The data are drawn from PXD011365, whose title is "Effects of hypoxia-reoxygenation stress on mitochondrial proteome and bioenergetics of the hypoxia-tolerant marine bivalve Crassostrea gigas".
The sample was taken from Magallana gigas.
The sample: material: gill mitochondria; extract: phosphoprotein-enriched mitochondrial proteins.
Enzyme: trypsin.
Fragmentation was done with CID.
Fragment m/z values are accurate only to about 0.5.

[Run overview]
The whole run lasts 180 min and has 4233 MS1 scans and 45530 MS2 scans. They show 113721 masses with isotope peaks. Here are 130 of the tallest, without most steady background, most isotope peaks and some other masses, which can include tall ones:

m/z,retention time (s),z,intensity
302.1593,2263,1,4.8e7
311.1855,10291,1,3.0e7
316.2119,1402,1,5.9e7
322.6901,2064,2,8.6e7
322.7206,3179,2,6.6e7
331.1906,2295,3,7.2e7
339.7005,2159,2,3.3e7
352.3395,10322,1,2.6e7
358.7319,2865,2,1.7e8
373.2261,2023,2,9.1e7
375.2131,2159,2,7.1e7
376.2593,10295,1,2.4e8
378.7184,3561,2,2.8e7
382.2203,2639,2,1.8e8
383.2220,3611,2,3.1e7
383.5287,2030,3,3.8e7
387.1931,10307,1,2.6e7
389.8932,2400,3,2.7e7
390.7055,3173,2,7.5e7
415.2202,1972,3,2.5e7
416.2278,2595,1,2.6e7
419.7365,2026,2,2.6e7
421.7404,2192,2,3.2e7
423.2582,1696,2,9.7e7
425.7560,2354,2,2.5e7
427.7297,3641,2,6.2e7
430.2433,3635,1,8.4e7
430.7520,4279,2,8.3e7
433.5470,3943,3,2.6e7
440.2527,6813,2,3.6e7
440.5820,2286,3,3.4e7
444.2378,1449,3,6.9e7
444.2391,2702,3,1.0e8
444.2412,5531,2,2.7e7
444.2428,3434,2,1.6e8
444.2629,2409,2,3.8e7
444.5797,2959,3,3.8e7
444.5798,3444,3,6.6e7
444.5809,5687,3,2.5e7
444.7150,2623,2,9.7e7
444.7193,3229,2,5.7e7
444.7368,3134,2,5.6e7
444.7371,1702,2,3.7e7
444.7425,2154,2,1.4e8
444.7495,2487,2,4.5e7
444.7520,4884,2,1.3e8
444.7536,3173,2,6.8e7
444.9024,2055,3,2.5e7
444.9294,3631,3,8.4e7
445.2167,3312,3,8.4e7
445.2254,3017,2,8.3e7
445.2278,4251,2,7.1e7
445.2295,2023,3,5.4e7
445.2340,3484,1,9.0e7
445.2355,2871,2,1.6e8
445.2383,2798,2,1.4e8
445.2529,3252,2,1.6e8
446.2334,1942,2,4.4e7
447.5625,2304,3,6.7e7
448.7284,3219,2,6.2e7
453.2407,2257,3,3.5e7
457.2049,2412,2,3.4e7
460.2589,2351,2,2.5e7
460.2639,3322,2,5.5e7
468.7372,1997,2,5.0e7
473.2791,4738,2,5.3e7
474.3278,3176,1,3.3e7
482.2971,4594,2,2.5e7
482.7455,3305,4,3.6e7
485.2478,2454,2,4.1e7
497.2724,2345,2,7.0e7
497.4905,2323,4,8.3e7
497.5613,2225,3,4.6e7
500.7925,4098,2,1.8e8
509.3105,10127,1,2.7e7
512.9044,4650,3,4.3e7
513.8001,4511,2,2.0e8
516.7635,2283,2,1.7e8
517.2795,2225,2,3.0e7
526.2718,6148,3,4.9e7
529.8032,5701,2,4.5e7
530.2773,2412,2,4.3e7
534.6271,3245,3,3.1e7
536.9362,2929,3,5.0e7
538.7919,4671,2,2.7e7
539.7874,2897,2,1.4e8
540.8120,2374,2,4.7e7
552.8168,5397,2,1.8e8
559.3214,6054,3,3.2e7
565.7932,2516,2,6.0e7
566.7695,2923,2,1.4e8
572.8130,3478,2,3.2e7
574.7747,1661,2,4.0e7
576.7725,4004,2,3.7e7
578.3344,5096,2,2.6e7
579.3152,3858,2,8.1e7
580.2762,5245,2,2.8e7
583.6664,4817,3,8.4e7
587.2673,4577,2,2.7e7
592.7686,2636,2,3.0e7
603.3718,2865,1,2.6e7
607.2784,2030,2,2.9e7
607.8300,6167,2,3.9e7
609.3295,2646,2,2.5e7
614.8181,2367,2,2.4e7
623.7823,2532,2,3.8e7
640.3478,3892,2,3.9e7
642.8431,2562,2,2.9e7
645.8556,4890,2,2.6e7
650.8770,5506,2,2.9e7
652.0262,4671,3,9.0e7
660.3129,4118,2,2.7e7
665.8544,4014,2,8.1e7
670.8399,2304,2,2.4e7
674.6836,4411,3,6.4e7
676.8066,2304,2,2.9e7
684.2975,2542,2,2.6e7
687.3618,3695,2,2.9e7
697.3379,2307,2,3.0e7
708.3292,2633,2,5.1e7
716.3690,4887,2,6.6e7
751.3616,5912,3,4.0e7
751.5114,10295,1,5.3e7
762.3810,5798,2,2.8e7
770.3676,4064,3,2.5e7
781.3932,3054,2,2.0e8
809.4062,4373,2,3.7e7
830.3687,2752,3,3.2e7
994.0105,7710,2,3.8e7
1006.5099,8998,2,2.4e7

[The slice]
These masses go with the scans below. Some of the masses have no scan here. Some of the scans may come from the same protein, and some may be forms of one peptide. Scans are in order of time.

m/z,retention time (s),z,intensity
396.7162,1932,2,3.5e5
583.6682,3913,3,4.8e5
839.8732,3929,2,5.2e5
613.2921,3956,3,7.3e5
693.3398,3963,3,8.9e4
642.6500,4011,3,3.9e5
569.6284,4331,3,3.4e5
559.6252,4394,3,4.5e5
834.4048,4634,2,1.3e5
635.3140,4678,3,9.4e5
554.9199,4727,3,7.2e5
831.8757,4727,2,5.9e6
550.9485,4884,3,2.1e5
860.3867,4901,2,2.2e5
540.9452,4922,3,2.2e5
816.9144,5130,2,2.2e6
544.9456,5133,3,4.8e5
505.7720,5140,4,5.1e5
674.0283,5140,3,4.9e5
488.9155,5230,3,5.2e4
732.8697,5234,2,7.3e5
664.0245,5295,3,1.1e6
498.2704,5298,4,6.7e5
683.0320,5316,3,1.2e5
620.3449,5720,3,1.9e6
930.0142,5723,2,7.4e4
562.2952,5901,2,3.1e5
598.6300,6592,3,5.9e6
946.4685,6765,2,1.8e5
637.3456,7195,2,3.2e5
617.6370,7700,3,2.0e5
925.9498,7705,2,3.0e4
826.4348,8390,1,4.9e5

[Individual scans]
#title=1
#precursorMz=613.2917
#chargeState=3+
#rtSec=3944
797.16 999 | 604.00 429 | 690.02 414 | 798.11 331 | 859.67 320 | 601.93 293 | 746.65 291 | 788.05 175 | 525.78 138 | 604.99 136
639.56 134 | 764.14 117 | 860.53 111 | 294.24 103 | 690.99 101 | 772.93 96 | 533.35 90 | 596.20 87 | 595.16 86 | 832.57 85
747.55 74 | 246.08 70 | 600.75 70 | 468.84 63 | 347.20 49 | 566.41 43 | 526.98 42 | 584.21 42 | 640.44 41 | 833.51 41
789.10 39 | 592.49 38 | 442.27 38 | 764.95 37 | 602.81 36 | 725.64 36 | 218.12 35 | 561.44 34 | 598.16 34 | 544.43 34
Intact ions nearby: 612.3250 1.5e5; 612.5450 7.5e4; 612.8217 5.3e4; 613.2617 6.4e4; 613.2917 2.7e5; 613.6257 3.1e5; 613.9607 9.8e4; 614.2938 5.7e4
Likeliest peptide: C[+71.0371]ATITPDEERVEEFK
Match probability: 90%
Marked peaks:
ion	m/z
a2	218.12
b2	246.08
y2	294.24
b3	347.20
b4-H2O	442.27
y7^2	468.84
y8^2 or a5	533.35
b5	561.44
y10^2	639.56
y11^2	690.02
y12^2	746.65
b13-H2O^2	764.14
b13^2	772.93
y13-H2O^2	788.05
y13^2	797.16
y14^2	832.57

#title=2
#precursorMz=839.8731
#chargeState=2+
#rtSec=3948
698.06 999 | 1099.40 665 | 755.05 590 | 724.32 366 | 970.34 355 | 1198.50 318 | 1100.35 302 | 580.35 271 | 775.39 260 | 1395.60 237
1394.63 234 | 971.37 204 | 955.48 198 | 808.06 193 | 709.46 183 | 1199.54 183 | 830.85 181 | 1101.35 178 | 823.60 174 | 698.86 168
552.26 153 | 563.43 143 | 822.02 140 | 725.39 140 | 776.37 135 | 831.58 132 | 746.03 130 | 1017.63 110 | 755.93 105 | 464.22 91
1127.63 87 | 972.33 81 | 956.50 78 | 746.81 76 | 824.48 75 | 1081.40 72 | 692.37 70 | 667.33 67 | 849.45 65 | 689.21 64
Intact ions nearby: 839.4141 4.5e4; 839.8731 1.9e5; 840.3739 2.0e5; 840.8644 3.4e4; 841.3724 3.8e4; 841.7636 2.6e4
Likeliest peptide: VANPVVEMDGDEM[+15.9949]TR
Match probability: 99%
Marked peaks:
ion	m/z
b5-NH3	464.22
y4	552.26
b6-NH3	563.43
b6	580.35
y5	667.33
b7-NH3	692.37
y12^2	698.06
b7	709.46
y6	724.32
y6 isotope	725.39
y13-H2O^2	746.03
y13^2	755.05
precursor-H2O^2	830.85
b9	955.48
b9 isotope	956.50
y8	970.34
y8 isotope	971.37
y9-H2O	1081.40
y9	1099.40
y9 isotope	1100.35
b11	1127.63
y10	1198.50
y10 isotope	1199.54
y12	1394.63
y12 isotope	1395.60

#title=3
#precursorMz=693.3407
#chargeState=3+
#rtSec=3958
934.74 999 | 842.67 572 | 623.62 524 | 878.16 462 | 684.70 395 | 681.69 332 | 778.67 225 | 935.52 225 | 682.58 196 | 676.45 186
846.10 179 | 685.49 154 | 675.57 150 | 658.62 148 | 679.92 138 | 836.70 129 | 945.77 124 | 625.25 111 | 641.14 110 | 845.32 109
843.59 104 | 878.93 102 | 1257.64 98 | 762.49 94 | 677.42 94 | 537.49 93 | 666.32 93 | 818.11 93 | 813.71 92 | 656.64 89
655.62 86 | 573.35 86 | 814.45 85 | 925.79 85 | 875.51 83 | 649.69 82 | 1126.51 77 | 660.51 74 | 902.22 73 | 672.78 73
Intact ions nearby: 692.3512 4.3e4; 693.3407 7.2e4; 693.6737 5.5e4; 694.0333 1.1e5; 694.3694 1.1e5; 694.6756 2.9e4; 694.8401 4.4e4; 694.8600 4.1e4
Likeliest peptide: TSSIDSGDKNPTLQNIEMK
Match probability: 80%
Marked peaks:
ion	m/z
y9^2	537.49
b6-H2O	573.35
y11^2 or b13^2	658.62
y6	762.49
b16^2 or y15-H2O^2	836.70
y15^2	845.32
y7	875.51
y16^2	902.22
y17^2	945.77

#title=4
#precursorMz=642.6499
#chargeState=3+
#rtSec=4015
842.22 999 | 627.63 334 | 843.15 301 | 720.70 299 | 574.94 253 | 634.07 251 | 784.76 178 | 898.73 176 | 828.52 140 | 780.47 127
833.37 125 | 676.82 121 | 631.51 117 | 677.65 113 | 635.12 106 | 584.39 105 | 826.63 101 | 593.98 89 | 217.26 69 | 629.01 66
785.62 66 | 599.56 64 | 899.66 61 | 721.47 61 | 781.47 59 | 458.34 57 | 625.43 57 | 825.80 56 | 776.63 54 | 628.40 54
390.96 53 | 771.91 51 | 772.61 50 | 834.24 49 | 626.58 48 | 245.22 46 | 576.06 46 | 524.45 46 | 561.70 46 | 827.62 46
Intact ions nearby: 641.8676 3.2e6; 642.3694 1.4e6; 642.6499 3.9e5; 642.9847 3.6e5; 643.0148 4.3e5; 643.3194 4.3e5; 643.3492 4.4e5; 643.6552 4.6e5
Likeliest peptide: SIAQSHSDVMEVQELPR
Match probability: 50%
Marked peaks:
ion	m/z
b11-H2O^2	584.39
b12-H2O^2	634.07
y12^2	720.70

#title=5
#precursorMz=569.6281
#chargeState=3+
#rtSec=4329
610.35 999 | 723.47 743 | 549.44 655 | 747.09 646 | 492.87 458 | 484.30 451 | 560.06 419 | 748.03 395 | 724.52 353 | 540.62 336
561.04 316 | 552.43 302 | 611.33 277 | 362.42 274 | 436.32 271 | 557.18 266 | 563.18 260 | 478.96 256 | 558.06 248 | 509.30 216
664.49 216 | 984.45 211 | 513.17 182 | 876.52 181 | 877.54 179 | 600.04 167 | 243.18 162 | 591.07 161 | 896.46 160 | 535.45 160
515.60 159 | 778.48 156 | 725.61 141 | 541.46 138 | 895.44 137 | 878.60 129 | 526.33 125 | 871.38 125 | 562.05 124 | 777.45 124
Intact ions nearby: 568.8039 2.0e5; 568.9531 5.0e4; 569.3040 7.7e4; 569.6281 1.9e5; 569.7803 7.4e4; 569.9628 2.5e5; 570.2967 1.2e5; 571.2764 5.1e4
Likeliest peptide: [+57.0215]-GKLDGNNDLITFSQK
Match probability: 35%
Marked peaks:
ion	m/z
b2	243.18
y6^2 or y3	362.42
b8^2	436.32
b9^2	492.87
y4	509.30
b10^2	549.44
b11^2	600.04
y5	610.35
y5 isotope	611.33
b12-H2O^2	664.49
y6	723.47
y6 isotope	724.52
b8	871.38
b9	984.45

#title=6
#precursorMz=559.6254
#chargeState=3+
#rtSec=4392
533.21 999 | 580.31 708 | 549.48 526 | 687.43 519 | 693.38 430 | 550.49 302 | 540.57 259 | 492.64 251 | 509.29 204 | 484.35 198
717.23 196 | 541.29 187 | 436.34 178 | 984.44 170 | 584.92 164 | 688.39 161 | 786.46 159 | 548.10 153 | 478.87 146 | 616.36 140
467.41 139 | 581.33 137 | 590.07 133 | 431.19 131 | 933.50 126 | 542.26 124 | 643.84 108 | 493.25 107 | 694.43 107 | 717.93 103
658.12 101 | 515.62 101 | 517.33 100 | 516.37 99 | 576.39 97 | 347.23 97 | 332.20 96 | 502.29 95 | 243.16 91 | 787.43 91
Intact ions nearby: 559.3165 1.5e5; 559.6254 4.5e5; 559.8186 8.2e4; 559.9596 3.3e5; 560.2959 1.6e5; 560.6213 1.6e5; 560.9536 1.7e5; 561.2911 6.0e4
Likeliest peptide: [+57.0215]-GKLDGNNDLIAFSQK
Match probability: 35%
Marked peaks:
ion	m/z
b2	243.16
y6^2	347.23
b8^2	436.34
b9^2	492.64
y4	509.29
b10^2	549.48
y5	580.31
y5 isotope	581.33
b11^2	584.92
y6	693.38
y6 isotope	694.43
y13^2	717.93
b9	984.44

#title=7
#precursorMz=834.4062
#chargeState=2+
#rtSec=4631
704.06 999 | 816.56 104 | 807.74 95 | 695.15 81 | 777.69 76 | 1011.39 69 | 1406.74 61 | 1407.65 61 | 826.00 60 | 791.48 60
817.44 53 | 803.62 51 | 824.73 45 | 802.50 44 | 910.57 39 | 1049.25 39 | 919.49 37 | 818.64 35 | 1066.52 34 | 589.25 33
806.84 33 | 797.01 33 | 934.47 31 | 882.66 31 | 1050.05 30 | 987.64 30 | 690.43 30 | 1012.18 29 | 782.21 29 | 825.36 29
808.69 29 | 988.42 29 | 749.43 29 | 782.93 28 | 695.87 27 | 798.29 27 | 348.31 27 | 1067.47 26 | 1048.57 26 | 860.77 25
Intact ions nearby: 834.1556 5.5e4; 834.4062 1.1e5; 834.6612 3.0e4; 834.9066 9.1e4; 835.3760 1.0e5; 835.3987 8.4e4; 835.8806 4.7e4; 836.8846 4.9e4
Likeliest peptide: NFPDQFQTTQINSK
Match probability: 99%
Marked peaks:
ion	m/z
y3	348.31
y5	589.25
y6	690.43
y12-H2O^2	695.15
y12^2	704.06
b6	749.43
y7	791.48
precursor-H2O^2	825.36
y8	919.49
y9-H2O	1048.57
y9	1066.52
y9 isotope	1067.47
y12	1406.74
y12 isotope	1407.65

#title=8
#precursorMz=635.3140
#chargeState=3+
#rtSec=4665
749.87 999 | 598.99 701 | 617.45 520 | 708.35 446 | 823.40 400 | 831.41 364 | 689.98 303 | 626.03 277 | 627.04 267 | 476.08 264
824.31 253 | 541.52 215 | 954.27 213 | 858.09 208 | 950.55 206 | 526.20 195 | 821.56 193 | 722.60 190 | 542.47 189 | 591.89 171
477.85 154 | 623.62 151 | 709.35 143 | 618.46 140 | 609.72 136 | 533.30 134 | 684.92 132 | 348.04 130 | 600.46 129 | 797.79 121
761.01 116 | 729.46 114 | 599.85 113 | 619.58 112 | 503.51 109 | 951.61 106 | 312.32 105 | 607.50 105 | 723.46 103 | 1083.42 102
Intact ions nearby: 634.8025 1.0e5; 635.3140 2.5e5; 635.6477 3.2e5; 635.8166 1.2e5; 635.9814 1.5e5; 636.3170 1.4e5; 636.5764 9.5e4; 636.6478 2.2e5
Likeliest peptide: IKVANPVVEMDGDEMTR
Match probability: 99%
Marked peaks:
ion	m/z
b6^2	312.32
b9^2	476.08
y8^2	477.85
b5	526.20
b10^2	541.52
y10^2	591.89
b11^2	598.99
b6	623.62
b13^2	684.92
y12^2	689.98
y6	708.35
y6 isotope	709.35
b7	722.60
b7 isotope	723.46
b8	821.56
y7	823.40
y7 isotope	824.31
b9	950.55
b9 isotope	951.61
y8	954.27
y9	1083.42

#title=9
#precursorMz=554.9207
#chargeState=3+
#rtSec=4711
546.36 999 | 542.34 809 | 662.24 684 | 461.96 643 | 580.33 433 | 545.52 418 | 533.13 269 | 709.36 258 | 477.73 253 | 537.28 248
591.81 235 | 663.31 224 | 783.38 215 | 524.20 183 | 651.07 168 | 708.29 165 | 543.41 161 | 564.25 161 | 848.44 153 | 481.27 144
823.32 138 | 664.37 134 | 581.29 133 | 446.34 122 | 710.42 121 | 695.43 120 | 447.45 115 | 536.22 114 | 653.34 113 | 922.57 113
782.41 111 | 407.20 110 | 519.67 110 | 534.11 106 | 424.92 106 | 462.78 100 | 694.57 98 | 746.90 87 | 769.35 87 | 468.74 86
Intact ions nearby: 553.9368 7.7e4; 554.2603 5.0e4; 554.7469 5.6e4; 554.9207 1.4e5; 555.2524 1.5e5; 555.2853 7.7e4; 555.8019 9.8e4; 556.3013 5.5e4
Relative to scan 2, this peptide measures about 15.99 Da lighter. Shared peaks include scan 2's b6 and b7. Moved by the same mass, divided by the ion's charge: scan 2's y4 to 536.22, y6 to 708.29, y13^2 to 746.90.
Likeliest peptide: VANPVVEMDGDEMTR
Match probability: 99%
Marked peaks:
ion	m/z
y3	407.20
y8^2	477.73
b5	481.27
y4	536.22
y9^2	542.34
b11^2	564.25
b6	580.33
b6 isotope	581.29
y10^2	591.81
b13^2	694.57
y6	708.29
b7	709.36
b7 isotope	710.42
y13^2	746.90
y14^2	782.41
y7	823.32

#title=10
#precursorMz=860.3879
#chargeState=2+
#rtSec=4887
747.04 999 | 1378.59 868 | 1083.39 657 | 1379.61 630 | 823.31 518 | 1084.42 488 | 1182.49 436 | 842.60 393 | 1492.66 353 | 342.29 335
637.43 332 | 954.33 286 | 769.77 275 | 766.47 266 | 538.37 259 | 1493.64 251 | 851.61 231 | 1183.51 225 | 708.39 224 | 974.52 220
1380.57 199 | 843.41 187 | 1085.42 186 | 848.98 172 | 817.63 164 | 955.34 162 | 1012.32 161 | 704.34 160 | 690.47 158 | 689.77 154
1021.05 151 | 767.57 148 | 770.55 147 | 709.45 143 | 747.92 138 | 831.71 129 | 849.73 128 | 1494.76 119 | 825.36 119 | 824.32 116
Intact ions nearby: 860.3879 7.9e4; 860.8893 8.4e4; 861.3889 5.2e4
Against scan 9, the neutral mass is about 57.02 Da heavier. Recurring here: scan 9's y6, y7 and y13^2. Moved by the same mass: scan 9's b5 to 538.37, b6 to 637.43, b7 to 766.47.
Likeliest peptide: [+57.0215]-VANPVVEMDGDEMTR
Match probability: 70%
Marked peaks:
ion	m/z
b3	342.29
b5	538.37
b6	637.43
y12^2	689.77
y6	708.39
y13^2	747.04
b7	766.47
b7 isotope	767.57
y7	823.31
y7 isotope	824.32
precursor-H2O^2	851.61
y8	954.33
y8 isotope	955.34
y9	1083.39
y9 isotope	1084.42
y10	1182.49
y10 isotope	1183.51
y12	1378.59
y12 isotope	1379.61
y13	1492.66
y13 isotope	1493.64

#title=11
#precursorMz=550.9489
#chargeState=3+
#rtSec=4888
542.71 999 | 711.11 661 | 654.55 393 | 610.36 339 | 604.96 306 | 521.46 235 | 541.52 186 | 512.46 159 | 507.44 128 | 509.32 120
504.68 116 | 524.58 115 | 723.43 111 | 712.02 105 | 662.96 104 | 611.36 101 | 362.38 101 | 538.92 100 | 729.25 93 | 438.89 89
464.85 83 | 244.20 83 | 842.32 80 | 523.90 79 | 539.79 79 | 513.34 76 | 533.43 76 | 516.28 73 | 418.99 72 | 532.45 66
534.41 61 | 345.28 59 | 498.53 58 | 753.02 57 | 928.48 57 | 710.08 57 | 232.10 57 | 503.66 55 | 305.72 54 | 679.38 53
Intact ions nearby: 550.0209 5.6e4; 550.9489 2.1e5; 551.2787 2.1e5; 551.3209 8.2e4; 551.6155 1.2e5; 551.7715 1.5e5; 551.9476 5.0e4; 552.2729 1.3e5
Likeliest peptide: GKLDGN[+0.9840]NDLITFSQK
Match probability: 55%
Close rivals: GKLDGNN[+0.9840]DLITFSQK (prob. 40%)
Marked peaks under the best match:
ion	m/z
y5^2	305.72
y3-NH3	345.28
y3 or y6^2	362.38
y7^2	418.99
b9^2	464.85
y4	509.32
b10-H2O^2	512.46
b10^2	521.46
y9^2	533.43
y5	610.36
y5 isotope	611.36
y6	723.43
b14^2	753.02
b9	928.48

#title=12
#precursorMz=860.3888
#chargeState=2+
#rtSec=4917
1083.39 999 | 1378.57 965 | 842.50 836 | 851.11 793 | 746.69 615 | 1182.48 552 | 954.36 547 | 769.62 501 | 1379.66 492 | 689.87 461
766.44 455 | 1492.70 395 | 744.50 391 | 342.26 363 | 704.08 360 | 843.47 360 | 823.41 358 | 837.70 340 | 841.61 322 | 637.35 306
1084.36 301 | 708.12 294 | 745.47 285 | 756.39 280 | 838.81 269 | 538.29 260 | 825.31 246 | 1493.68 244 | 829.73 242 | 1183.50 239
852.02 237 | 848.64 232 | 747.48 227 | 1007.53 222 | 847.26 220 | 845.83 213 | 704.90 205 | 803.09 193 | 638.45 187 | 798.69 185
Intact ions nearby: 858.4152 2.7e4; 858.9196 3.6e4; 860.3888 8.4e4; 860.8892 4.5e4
Against scan 9, this peptide measures about 57.02 Da heavier. Shared peaks include that scan's y6, y7 and y13^2. Shifted by that mass: that scan's b5 to 538.29, b6 to 637.35, b7 to 766.44.
Likeliest peptide: [+57.0215]-VANPVVEMDGDEMTR
Match probability: 70%
Marked peaks:
ion	m/z
b3	342.26
b5	538.29
b6	637.35
y12^2	689.87
y6	708.12
y13^2	746.69
b7	766.44
y7	823.41
precursor-H2O^2	851.11
y8	954.36
y9	1083.39
y9 isotope	1084.36
y10	1182.48
y10 isotope	1183.50
y12	1378.57
y12 isotope	1379.66
y13	1492.70
y13 isotope	1493.68

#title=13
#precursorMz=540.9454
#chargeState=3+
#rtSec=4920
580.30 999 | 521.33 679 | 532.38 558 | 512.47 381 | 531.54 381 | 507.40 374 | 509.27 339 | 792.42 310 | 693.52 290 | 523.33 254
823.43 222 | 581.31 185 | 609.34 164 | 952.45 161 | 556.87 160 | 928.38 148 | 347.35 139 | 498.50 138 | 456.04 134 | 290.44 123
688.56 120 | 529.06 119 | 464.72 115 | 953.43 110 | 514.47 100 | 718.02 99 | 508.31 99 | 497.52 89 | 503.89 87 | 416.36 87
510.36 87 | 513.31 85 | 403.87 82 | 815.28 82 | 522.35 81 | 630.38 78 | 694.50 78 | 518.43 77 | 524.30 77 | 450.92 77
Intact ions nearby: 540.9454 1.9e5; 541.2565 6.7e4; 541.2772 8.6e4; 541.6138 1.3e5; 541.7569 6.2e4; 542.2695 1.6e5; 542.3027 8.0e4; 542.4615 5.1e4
Likeliest peptide: GKLDGN[+0.9840]NDLIAFSQK
Match probability: 50%
Close rivals: GKLDGNN[+0.9840]DLIAFSQK (prob. 40%)
Marked peaks under the best match:
ion	m/z
y6^2	347.35
y7^2	403.87
b9^2	464.72
y4	509.27
y4 isotope	510.36
b10-H2O^2	512.47
y9^2	518.43
b10^2	521.33
b11^2	556.87
y5	580.30
y5 isotope	581.31
b12^2	630.38
y6	693.52
y6 isotope	694.50
b8	815.28
b9	928.38

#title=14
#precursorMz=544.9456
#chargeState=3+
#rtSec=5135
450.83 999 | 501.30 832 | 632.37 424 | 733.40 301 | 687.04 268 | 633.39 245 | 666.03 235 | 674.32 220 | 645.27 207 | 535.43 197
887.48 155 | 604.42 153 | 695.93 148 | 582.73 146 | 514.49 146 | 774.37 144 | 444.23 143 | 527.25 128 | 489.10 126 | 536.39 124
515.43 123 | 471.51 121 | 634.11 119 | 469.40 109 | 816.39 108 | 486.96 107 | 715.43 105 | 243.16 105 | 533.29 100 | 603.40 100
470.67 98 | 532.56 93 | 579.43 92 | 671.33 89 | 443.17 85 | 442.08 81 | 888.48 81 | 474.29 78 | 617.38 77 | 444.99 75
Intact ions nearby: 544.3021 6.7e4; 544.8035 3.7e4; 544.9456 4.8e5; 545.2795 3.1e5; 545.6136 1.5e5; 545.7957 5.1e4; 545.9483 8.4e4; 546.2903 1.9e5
Likeliest peptide: LELIYTPEGGQEQR
Match probability: 90%
Marked peaks:
ion	m/z
b2	243.16
y8^2	450.83
b4	469.40
y9^2	501.30
y10^2	582.73
a5	604.42
y5	617.38
b5	632.37
b12^2	666.03
y6	674.32
y12^2	695.93
b6-H2O	715.43
b6	733.40

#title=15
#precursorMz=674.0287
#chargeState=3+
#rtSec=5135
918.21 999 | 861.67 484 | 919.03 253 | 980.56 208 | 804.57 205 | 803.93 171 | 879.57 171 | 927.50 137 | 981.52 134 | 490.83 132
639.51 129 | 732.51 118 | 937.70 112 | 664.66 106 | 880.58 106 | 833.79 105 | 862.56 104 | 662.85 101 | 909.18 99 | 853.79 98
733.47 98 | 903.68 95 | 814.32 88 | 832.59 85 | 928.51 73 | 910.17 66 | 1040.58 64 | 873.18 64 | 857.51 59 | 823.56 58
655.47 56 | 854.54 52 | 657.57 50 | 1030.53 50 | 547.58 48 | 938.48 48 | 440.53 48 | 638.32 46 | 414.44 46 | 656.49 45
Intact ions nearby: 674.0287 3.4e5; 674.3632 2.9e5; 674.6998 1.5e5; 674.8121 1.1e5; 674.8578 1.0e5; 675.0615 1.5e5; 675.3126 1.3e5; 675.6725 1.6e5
Likeliest peptide: GKLDGNNDLITFSQKLEK
Match probability: 99%
Marked peaks:
ion	m/z
y7^2	440.53
y8^2	490.83
y9^2	547.58
y6	732.51
y14^2	803.93
b8	814.32
y15^2	861.67
b16^2	873.18
y7	879.57
y7 isotope	880.58
y16-H2O^2	909.18
y16^2	918.21
b9	927.50
b17^2	937.70
y8	980.56
y8 isotope	981.52
b10	1040.58

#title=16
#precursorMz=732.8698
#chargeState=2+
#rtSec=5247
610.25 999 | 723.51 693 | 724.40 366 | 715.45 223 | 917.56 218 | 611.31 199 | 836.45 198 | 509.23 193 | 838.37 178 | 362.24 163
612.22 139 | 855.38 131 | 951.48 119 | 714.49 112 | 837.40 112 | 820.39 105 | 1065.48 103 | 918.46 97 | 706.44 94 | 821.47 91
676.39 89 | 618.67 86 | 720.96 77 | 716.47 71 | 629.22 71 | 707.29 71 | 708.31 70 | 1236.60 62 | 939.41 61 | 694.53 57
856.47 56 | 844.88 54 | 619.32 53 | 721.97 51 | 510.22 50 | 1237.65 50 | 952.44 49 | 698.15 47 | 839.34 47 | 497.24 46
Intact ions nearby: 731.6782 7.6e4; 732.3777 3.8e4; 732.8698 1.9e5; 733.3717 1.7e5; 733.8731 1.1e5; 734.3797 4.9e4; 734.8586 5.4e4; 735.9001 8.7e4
Likeliest peptide: LDGNNDLITFSQK
Match probability: 99%
Marked peaks:
ion	m/z
y3	362.24
b5-NH3	497.24
y4	509.23
y4 isotope	510.22
y5	610.25
y5 isotope	611.31
y11^2	618.67
b6	629.22
y12^2	676.39
y6-NH3	706.44
y6	723.51
y7	836.45
b8-NH3	838.37
b8-NH3 isotope	839.34
b8	855.38
b8 isotope	856.47
b9-NH3	939.41
y8	951.48
y8 isotope	952.44
y9	1065.48
y11	1236.60
y11 isotope	1237.65

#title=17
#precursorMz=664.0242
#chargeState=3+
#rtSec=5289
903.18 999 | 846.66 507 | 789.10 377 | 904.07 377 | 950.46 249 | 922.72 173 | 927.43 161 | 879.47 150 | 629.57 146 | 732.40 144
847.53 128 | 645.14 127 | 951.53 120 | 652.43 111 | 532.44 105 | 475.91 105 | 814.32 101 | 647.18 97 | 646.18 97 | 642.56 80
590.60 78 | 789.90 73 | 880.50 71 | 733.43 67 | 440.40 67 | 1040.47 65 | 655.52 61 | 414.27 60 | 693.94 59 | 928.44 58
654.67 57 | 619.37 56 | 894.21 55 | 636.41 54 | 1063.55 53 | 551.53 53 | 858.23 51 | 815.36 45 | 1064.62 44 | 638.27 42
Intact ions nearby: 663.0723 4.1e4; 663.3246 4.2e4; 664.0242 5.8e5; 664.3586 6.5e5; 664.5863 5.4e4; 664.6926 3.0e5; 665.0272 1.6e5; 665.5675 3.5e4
Likeliest peptide: GKLDGNNDLIAFSQKLEK
Match probability: 99%
Marked peaks:
ion	m/z
b4	414.27
y7^2	440.40
y8^2	475.91
y9^2	532.44
y17^3	645.14
y6	732.40
y6 isotope	733.43
y14^2	789.10
b8	814.32
b8 isotope	815.36
y15^2	846.66
y7	879.47
y7 isotope	880.50
y16^2	903.18
b17^2	922.72
b9	927.43
b9 isotope	928.44
y8	950.46
y8 isotope	951.53
b10	1040.47
y9	1063.55
y9 isotope	1064.62

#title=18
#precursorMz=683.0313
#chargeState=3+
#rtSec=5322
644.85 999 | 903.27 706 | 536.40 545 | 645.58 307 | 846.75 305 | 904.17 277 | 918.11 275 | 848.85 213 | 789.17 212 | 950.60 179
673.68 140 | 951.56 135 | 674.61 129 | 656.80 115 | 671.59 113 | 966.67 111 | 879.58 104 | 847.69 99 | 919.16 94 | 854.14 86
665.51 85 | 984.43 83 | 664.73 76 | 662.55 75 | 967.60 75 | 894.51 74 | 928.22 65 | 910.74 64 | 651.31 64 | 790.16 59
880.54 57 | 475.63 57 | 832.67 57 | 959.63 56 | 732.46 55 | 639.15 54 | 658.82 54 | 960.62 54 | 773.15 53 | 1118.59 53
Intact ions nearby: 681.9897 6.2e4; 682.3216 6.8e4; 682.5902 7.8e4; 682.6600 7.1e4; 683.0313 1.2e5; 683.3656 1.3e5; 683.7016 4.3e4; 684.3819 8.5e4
Compared with scan 17, the neutral mass is about 57.02 Da heavier. Shared peaks include scan 17's y6, y7, y8, y14^2, y15^2 and y16^2. Shifted by that mass: that scan's b9 to 984.43.
Likeliest peptide: [+57.0215]-GKLDGNNDLIAFSQKLEK
Match probability: 70%
Marked peaks:
ion	m/z
y5	645.58
y6	732.46
y14^2	789.17
y15^2	846.75
y7	879.58
y7 isotope	880.54
y16^2	903.27
y8	950.60
y8 isotope	951.56
b9	984.43

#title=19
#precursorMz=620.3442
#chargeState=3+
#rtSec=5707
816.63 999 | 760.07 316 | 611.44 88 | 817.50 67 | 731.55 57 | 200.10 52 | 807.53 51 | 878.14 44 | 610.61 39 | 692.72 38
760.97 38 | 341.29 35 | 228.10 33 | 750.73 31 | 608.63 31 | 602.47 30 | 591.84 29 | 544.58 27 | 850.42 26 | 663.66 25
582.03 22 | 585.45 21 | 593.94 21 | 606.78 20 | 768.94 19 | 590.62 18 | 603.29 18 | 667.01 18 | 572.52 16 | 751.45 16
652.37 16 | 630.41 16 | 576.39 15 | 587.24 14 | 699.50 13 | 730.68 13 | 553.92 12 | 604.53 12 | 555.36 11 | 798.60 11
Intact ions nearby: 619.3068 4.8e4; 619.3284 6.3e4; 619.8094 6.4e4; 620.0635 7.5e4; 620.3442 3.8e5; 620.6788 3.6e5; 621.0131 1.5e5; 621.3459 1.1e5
Likeliest peptide: NILGGTVFREPIIC[+71.0371]QK
Match probability: 30%
Marked peaks:
ion	m/z
a2	200.10
b2	228.10
b3	341.29
y9-H2O^2	593.94
y12^2	731.55
y13^2	760.07
y14-H2O^2	807.53
y14^2	816.63

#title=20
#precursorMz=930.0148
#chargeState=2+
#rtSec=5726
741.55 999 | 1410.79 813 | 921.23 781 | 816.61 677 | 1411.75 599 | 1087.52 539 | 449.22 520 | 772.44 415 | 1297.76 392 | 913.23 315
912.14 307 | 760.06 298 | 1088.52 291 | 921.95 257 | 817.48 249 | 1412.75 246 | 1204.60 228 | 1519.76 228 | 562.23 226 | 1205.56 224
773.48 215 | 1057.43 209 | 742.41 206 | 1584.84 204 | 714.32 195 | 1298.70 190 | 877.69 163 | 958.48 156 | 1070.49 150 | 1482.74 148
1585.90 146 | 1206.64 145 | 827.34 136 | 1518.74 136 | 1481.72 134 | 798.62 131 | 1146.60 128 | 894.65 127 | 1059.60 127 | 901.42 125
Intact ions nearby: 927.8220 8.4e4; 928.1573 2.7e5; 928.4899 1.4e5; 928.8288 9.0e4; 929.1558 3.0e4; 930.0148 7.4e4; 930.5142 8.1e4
Likeliest peptide: NILGGTVFREPIIC[+71.0371]QK
Match probability: 75%
Marked peaks:
ion	m/z
y3	449.22
y4	562.23
y13^2	760.06
y6	772.44
y6 isotope	773.48
y14^2	816.61
y7	901.42
precursor-H2O^2	921.23
precursor-NH3^2	921.95
b9	958.48
y8	1057.43
a10	1059.60
b10-NH3	1070.49
b10	1087.52
b10 isotope	1088.52
y9	1204.60
b12	1297.76
b12 isotope	1298.70
b13	1410.79
b13 isotope	1411.75
y13	1518.74
b14	1584.84
b14 isotope	1585.90

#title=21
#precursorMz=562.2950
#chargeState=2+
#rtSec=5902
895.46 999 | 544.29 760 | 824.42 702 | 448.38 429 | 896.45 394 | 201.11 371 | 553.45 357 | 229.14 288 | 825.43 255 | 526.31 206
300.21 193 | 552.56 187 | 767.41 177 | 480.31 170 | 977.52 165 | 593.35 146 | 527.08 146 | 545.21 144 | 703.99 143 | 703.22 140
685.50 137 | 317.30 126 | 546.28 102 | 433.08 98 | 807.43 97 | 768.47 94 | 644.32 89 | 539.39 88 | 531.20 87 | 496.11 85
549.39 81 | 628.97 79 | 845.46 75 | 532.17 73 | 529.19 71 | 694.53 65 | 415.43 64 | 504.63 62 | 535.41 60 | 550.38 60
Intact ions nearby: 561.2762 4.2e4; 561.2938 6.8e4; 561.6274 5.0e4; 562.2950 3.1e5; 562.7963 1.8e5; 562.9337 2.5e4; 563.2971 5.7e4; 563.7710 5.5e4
Likeliest peptide: DLAGC[+71.0371]IYGLK
Match probability: 90%
Marked peaks:
ion	m/z
a2	201.11
b2	229.14
b3	300.21
y3	317.30
y8^2	448.38
y4	480.31
b5	531.20
precursor-H2O^2	553.45
y5	593.35
b6	644.32
y6	767.41
y6 isotope	768.47
b7	807.43
y7	824.42
y7 isotope	825.43
y8	895.46
y8 isotope	896.45
b9	977.52

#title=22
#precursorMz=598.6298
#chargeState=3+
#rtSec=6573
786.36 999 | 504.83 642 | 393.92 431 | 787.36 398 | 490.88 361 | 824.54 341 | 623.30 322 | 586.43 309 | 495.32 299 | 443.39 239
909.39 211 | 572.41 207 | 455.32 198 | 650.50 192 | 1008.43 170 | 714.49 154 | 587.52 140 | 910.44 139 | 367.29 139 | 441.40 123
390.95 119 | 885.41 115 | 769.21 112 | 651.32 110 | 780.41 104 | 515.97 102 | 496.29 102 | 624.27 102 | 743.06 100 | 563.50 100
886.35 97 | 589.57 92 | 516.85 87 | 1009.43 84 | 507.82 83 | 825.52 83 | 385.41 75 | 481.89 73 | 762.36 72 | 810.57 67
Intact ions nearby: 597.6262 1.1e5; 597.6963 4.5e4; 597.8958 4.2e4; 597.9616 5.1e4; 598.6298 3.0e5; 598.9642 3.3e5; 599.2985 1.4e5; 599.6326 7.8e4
Likeliest peptide: FKDIFEEVYQQGYK
Match probability: 99%
Marked peaks:
ion	m/z
y3	367.29
b6^2	390.95
y6^2	393.92
y7^2	443.39
b7^2	455.32
y4	495.32
y4 isotope	496.29
b8^2	504.83
y8^2	507.82
y9^2	572.41
b9^2	586.43
y5	623.30
y5 isotope	624.27
b10^2	650.50
b11^2	714.49
b12^2	743.06
b6-H2O	762.36
b6	780.41
y6	786.36
y6 isotope	787.36
b13^2	824.54
y7	885.41
b7	909.39
b7 isotope	910.44
b8	1008.43
b8 isotope	1009.43

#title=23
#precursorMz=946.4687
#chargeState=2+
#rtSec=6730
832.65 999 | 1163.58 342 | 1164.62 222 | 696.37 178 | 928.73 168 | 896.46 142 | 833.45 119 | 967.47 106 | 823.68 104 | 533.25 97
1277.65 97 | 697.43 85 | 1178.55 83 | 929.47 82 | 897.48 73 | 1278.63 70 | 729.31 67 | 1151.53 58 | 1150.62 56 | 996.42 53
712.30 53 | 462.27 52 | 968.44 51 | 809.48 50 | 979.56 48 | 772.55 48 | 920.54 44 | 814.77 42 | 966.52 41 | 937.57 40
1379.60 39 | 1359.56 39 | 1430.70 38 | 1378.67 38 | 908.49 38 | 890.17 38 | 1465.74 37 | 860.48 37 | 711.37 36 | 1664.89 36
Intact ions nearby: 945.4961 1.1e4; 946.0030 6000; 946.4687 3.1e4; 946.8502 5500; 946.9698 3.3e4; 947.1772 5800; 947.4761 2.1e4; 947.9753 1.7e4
Likeliest peptide: [+57.0215]-GNPTSTNPVASIYAWTR
Match probability: 65%
Marked peaks:
ion	m/z
y3	462.27
y4	533.25
y5	696.37
y5 isotope	697.43
b7-H2O	711.37
b7-NH3	712.30
b7	729.31
y6	809.48
y15-H2O^2	823.68
y15^2	832.65
y7	896.46
b9-NH3	908.49
precursor-H2O^2	937.57
y8	967.47
b10-NH3	979.56
b10	996.42
y10	1163.58
y10 isotope	1164.62
b12-H2O	1178.55
y11	1277.65
y11 isotope	1278.63
b13	1359.56
y12	1378.67
y12 isotope	1379.60
b14	1430.70
y13	1465.74

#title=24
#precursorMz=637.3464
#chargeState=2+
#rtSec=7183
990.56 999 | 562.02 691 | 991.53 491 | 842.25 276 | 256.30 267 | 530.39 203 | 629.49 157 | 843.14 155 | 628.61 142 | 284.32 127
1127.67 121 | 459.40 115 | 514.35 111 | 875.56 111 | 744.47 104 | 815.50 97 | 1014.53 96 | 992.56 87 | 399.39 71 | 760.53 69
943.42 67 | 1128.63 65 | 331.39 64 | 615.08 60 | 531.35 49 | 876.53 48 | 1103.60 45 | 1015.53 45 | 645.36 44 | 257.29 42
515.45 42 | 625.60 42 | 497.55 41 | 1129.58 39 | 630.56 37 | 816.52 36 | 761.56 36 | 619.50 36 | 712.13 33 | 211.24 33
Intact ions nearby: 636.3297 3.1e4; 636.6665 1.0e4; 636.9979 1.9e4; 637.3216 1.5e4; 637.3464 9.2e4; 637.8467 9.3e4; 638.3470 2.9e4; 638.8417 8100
Likeliest peptide: [+57.0215]-LIDDMVAQALK
Match probability: 85%
Marked peaks:
ion	m/z
a2	256.30
b2	284.32
y3	331.39
b3	399.39
y4	459.40
b4	514.35
b4 isotope	515.45
y5	530.39
y5 isotope	531.35
precursor-H2O^2	628.61
y6	629.49
y6 isotope	630.56
b5	645.36
b6	744.47
y7	760.53
y7 isotope	761.56
b7	815.50
b7 isotope	816.52
y8	875.56
y8 isotope	876.53
b8	943.42
y9	990.56
y9 isotope	991.53
b9	1014.53
b9 isotope	1015.53
y10	1103.60
b10	1127.67
b10 isotope	1128.63

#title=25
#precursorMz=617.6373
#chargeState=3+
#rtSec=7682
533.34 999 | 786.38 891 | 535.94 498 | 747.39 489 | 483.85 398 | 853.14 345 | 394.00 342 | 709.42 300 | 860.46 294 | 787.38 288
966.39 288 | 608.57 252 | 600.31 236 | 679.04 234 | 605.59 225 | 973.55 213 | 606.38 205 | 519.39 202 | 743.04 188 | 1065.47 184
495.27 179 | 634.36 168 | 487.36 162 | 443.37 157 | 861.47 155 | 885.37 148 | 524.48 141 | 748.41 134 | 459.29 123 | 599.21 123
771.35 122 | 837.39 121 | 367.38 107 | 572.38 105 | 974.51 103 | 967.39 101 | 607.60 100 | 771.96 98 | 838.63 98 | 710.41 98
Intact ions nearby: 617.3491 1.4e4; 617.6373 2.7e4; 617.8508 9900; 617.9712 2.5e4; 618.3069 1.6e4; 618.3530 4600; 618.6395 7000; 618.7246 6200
Compared with scan 22, this peptide measures about 57.02 Da heavier. Shared peaks include scan 22's y3, y4, y6, y6^2, y7, y7^2 and y9^2. Moved by the same mass, divided by the ion's charge: that scan's b6 to 837.39, b7 to 966.39, b7^2 to 483.85, b8 to 1065.47, b8^2 to 533.34.
Likeliest peptide: [+57.0215]-FKDIFEEVYQQGYK
Match probability: 65%
Marked peaks:
ion	m/z
y3	367.38
y6^2	394.00
y7^2	443.37
b7^2	483.85
y4	495.27
b8-H2O^2	524.48
b8^2	533.34
y9^2	572.38
b10^2	679.04
b11^2	743.04
b12^2	771.35
y6	786.38
y6 isotope	787.38
b6	837.39
b13^2	853.14
y7	885.37
b7	966.39
b7 isotope	967.39
b8	1065.47

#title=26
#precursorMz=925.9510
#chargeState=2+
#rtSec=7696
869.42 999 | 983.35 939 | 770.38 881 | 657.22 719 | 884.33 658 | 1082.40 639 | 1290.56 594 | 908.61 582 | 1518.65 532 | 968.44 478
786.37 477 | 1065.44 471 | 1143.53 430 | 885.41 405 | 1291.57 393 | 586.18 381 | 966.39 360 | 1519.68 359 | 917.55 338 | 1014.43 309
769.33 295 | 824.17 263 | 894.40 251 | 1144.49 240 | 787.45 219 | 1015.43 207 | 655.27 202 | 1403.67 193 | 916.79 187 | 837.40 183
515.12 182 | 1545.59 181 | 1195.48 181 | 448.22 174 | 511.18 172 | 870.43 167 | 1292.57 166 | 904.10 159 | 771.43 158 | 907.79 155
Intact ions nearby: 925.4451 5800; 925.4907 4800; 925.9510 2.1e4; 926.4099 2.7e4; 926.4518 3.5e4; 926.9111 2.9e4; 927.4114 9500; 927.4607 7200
Compared with scan 22, this peptide measures about 57.02 Da heavier. Recurring here: that scan's y6 and y7. Shifted by that mass: scan 22's b6 to 837.40, b7 to 966.39, b8 to 1065.44.
Likeliest peptide: [+57.0215]-FKDIFEEVYQQGYK
Match probability: 90%
Marked peaks:
ion	m/z
b3	448.22
y6-NH3	769.33
y6	786.37
y6 isotope	787.45
y13^2	824.17
b6	837.40
y7	885.41
precursor-H2O^2	916.79
b7	966.39
y8	1014.43
y8 isotope	1015.43
b8	1065.44
y9	1143.53
y9 isotope	1144.49
y10	1290.56
y10 isotope	1291.57
y11	1403.67
y12	1518.65
y12 isotope	1519.68

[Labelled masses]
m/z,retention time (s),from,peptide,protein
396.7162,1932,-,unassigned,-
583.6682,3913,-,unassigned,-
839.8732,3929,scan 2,VANPVVEMDGDEM[+15.9949]TR,Isocitrate dehydrogenase [NADP] (A0A8W8N8J8)
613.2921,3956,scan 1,C[+71.0371]ATITPDEERVEEFK,Isocitrate dehydrogenase [NADP] (A0A8W8N8J8)
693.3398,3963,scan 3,TSSIDSGDKNPTLQNIEMK (uncertain),"Uncharacterized protein (A0A8W8HN48), if the peptide is right"
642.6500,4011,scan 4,SIAQSHSDVMEVQELPR (only a guess),"Carboxypeptidase D (K1R4Y6), if the peptide is right"
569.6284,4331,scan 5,[+57.0215]-GKLDGNNDLITFSQK (only a guess),"a variant or close relative of Isocitrate dehydrogenase [NADP] (A0A8W8N8J8), if the peptide is right"
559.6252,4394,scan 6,[+57.0215]-GKLDGNNDLIAFSQK (only a guess),"Isocitrate dehydrogenase [NADP] (A0A8W8N8J8), if the peptide is right"
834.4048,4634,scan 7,NFPDQFQTTQINSK,Carboxypeptidase D (K1R4Y6)
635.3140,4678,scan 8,IKVANPVVEMDGDEMTR,Isocitrate dehydrogenase [NADP] (A0A8W8N8J8)
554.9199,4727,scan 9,VANPVVEMDGDEMTR,Isocitrate dehydrogenase [NADP] (A0A8W8N8J8)
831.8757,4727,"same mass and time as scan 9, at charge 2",VANPVVEMDGDEMTR,Isocitrate dehydrogenase [NADP] (A0A8W8N8J8)
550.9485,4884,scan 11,GKLDGN[+0.9840]NDLITFSQK (site uncertain),a variant or close relative of Isocitrate dehydrogenase [NADP] (A0A8W8N8J8)
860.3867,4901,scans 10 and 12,[+57.0215]-VANPVVEMDGDEMTR (uncertain),"Isocitrate dehydrogenase [NADP] (A0A8W8N8J8), if the peptide is right"
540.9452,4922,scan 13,GKLDGN[+0.9840]NDLIAFSQK (site uncertain),Isocitrate dehydrogenase [NADP] (A0A8W8N8J8)
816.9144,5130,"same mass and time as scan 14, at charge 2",LELIYTPEGGQEQR,Isocitrate dehydrogenase [NADP] (A0A8W8N8J8)
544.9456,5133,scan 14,LELIYTPEGGQEQR,Isocitrate dehydrogenase [NADP] (A0A8W8N8J8)
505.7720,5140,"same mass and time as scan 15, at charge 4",GKLDGNNDLITFSQKLEK,a variant or close relative of Isocitrate dehydrogenase [NADP] (A0A8W8N8J8)
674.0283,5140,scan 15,GKLDGNNDLITFSQKLEK,a variant or close relative of Isocitrate dehydrogenase [NADP] (A0A8W8N8J8)
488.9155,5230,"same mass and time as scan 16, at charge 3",LDGNNDLITFSQK,a variant or close relative of Isocitrate dehydrogenase [NADP] (A0A8W8N8J8)
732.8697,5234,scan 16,LDGNNDLITFSQK,a variant or close relative of Isocitrate dehydrogenase [NADP] (A0A8W8N8J8)
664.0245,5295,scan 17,GKLDGNNDLIAFSQKLEK,Isocitrate dehydrogenase [NADP] (A0A8W8N8J8)
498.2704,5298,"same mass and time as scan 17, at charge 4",GKLDGNNDLIAFSQKLEK,Isocitrate dehydrogenase [NADP] (A0A8W8N8J8)
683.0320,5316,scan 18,[+57.0215]-GKLDGNNDLIAFSQKLEK (uncertain),"Isocitrate dehydrogenase [NADP] (A0A8W8N8J8), if the peptide is right"
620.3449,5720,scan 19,NILGGTVFREPIIC[+71.0371]QK (only a guess),"Isocitrate dehydrogenase [NADP] (A0A8W8N8J8), if the peptide is right"
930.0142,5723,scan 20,NILGGTVFREPIIC[+71.0371]QK (uncertain),"Isocitrate dehydrogenase [NADP] (A0A8W8N8J8), if the peptide is right"
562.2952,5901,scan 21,DLAGC[+71.0371]IYGLK,Isocitrate dehydrogenase [NADP] (A0A8W8N8J8)
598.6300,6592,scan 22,FKDIFEEVYQQGYK,Isocitrate dehydrogenase [NADP] (A0A8W8N8J8)
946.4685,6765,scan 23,[+57.0215]-GNPTSTNPVASIYAWTR (uncertain),"Isocitrate dehydrogenase [NADP] (A0A8W8N8J8), if the peptide is right"
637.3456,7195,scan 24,[+57.0215]-LIDDMVAQALK,Isocitrate dehydrogenase [NADP] (A0A8W8N8J8)
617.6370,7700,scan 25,[+57.0215]-FKDIFEEVYQQGYK (uncertain),"Isocitrate dehydrogenase [NADP] (A0A8W8N8J8), if the peptide is right"
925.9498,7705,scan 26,[+57.0215]-FKDIFEEVYQQGYK,Isocitrate dehydrogenase [NADP] (A0A8W8N8J8)
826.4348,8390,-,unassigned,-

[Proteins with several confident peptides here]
- Scans 1, 2, 8, 9, 11, 13, 14, 15, 16, 17, 21, 22, 24 and 26: 12 peptides of Isocitrate dehydrogenase [NADP] (A0A8W8N8J8, Magallana gigas) or of its close relatives. Scans 5, 6, 10, 12, 18, 19, 20, 23 and 25 may belong here too.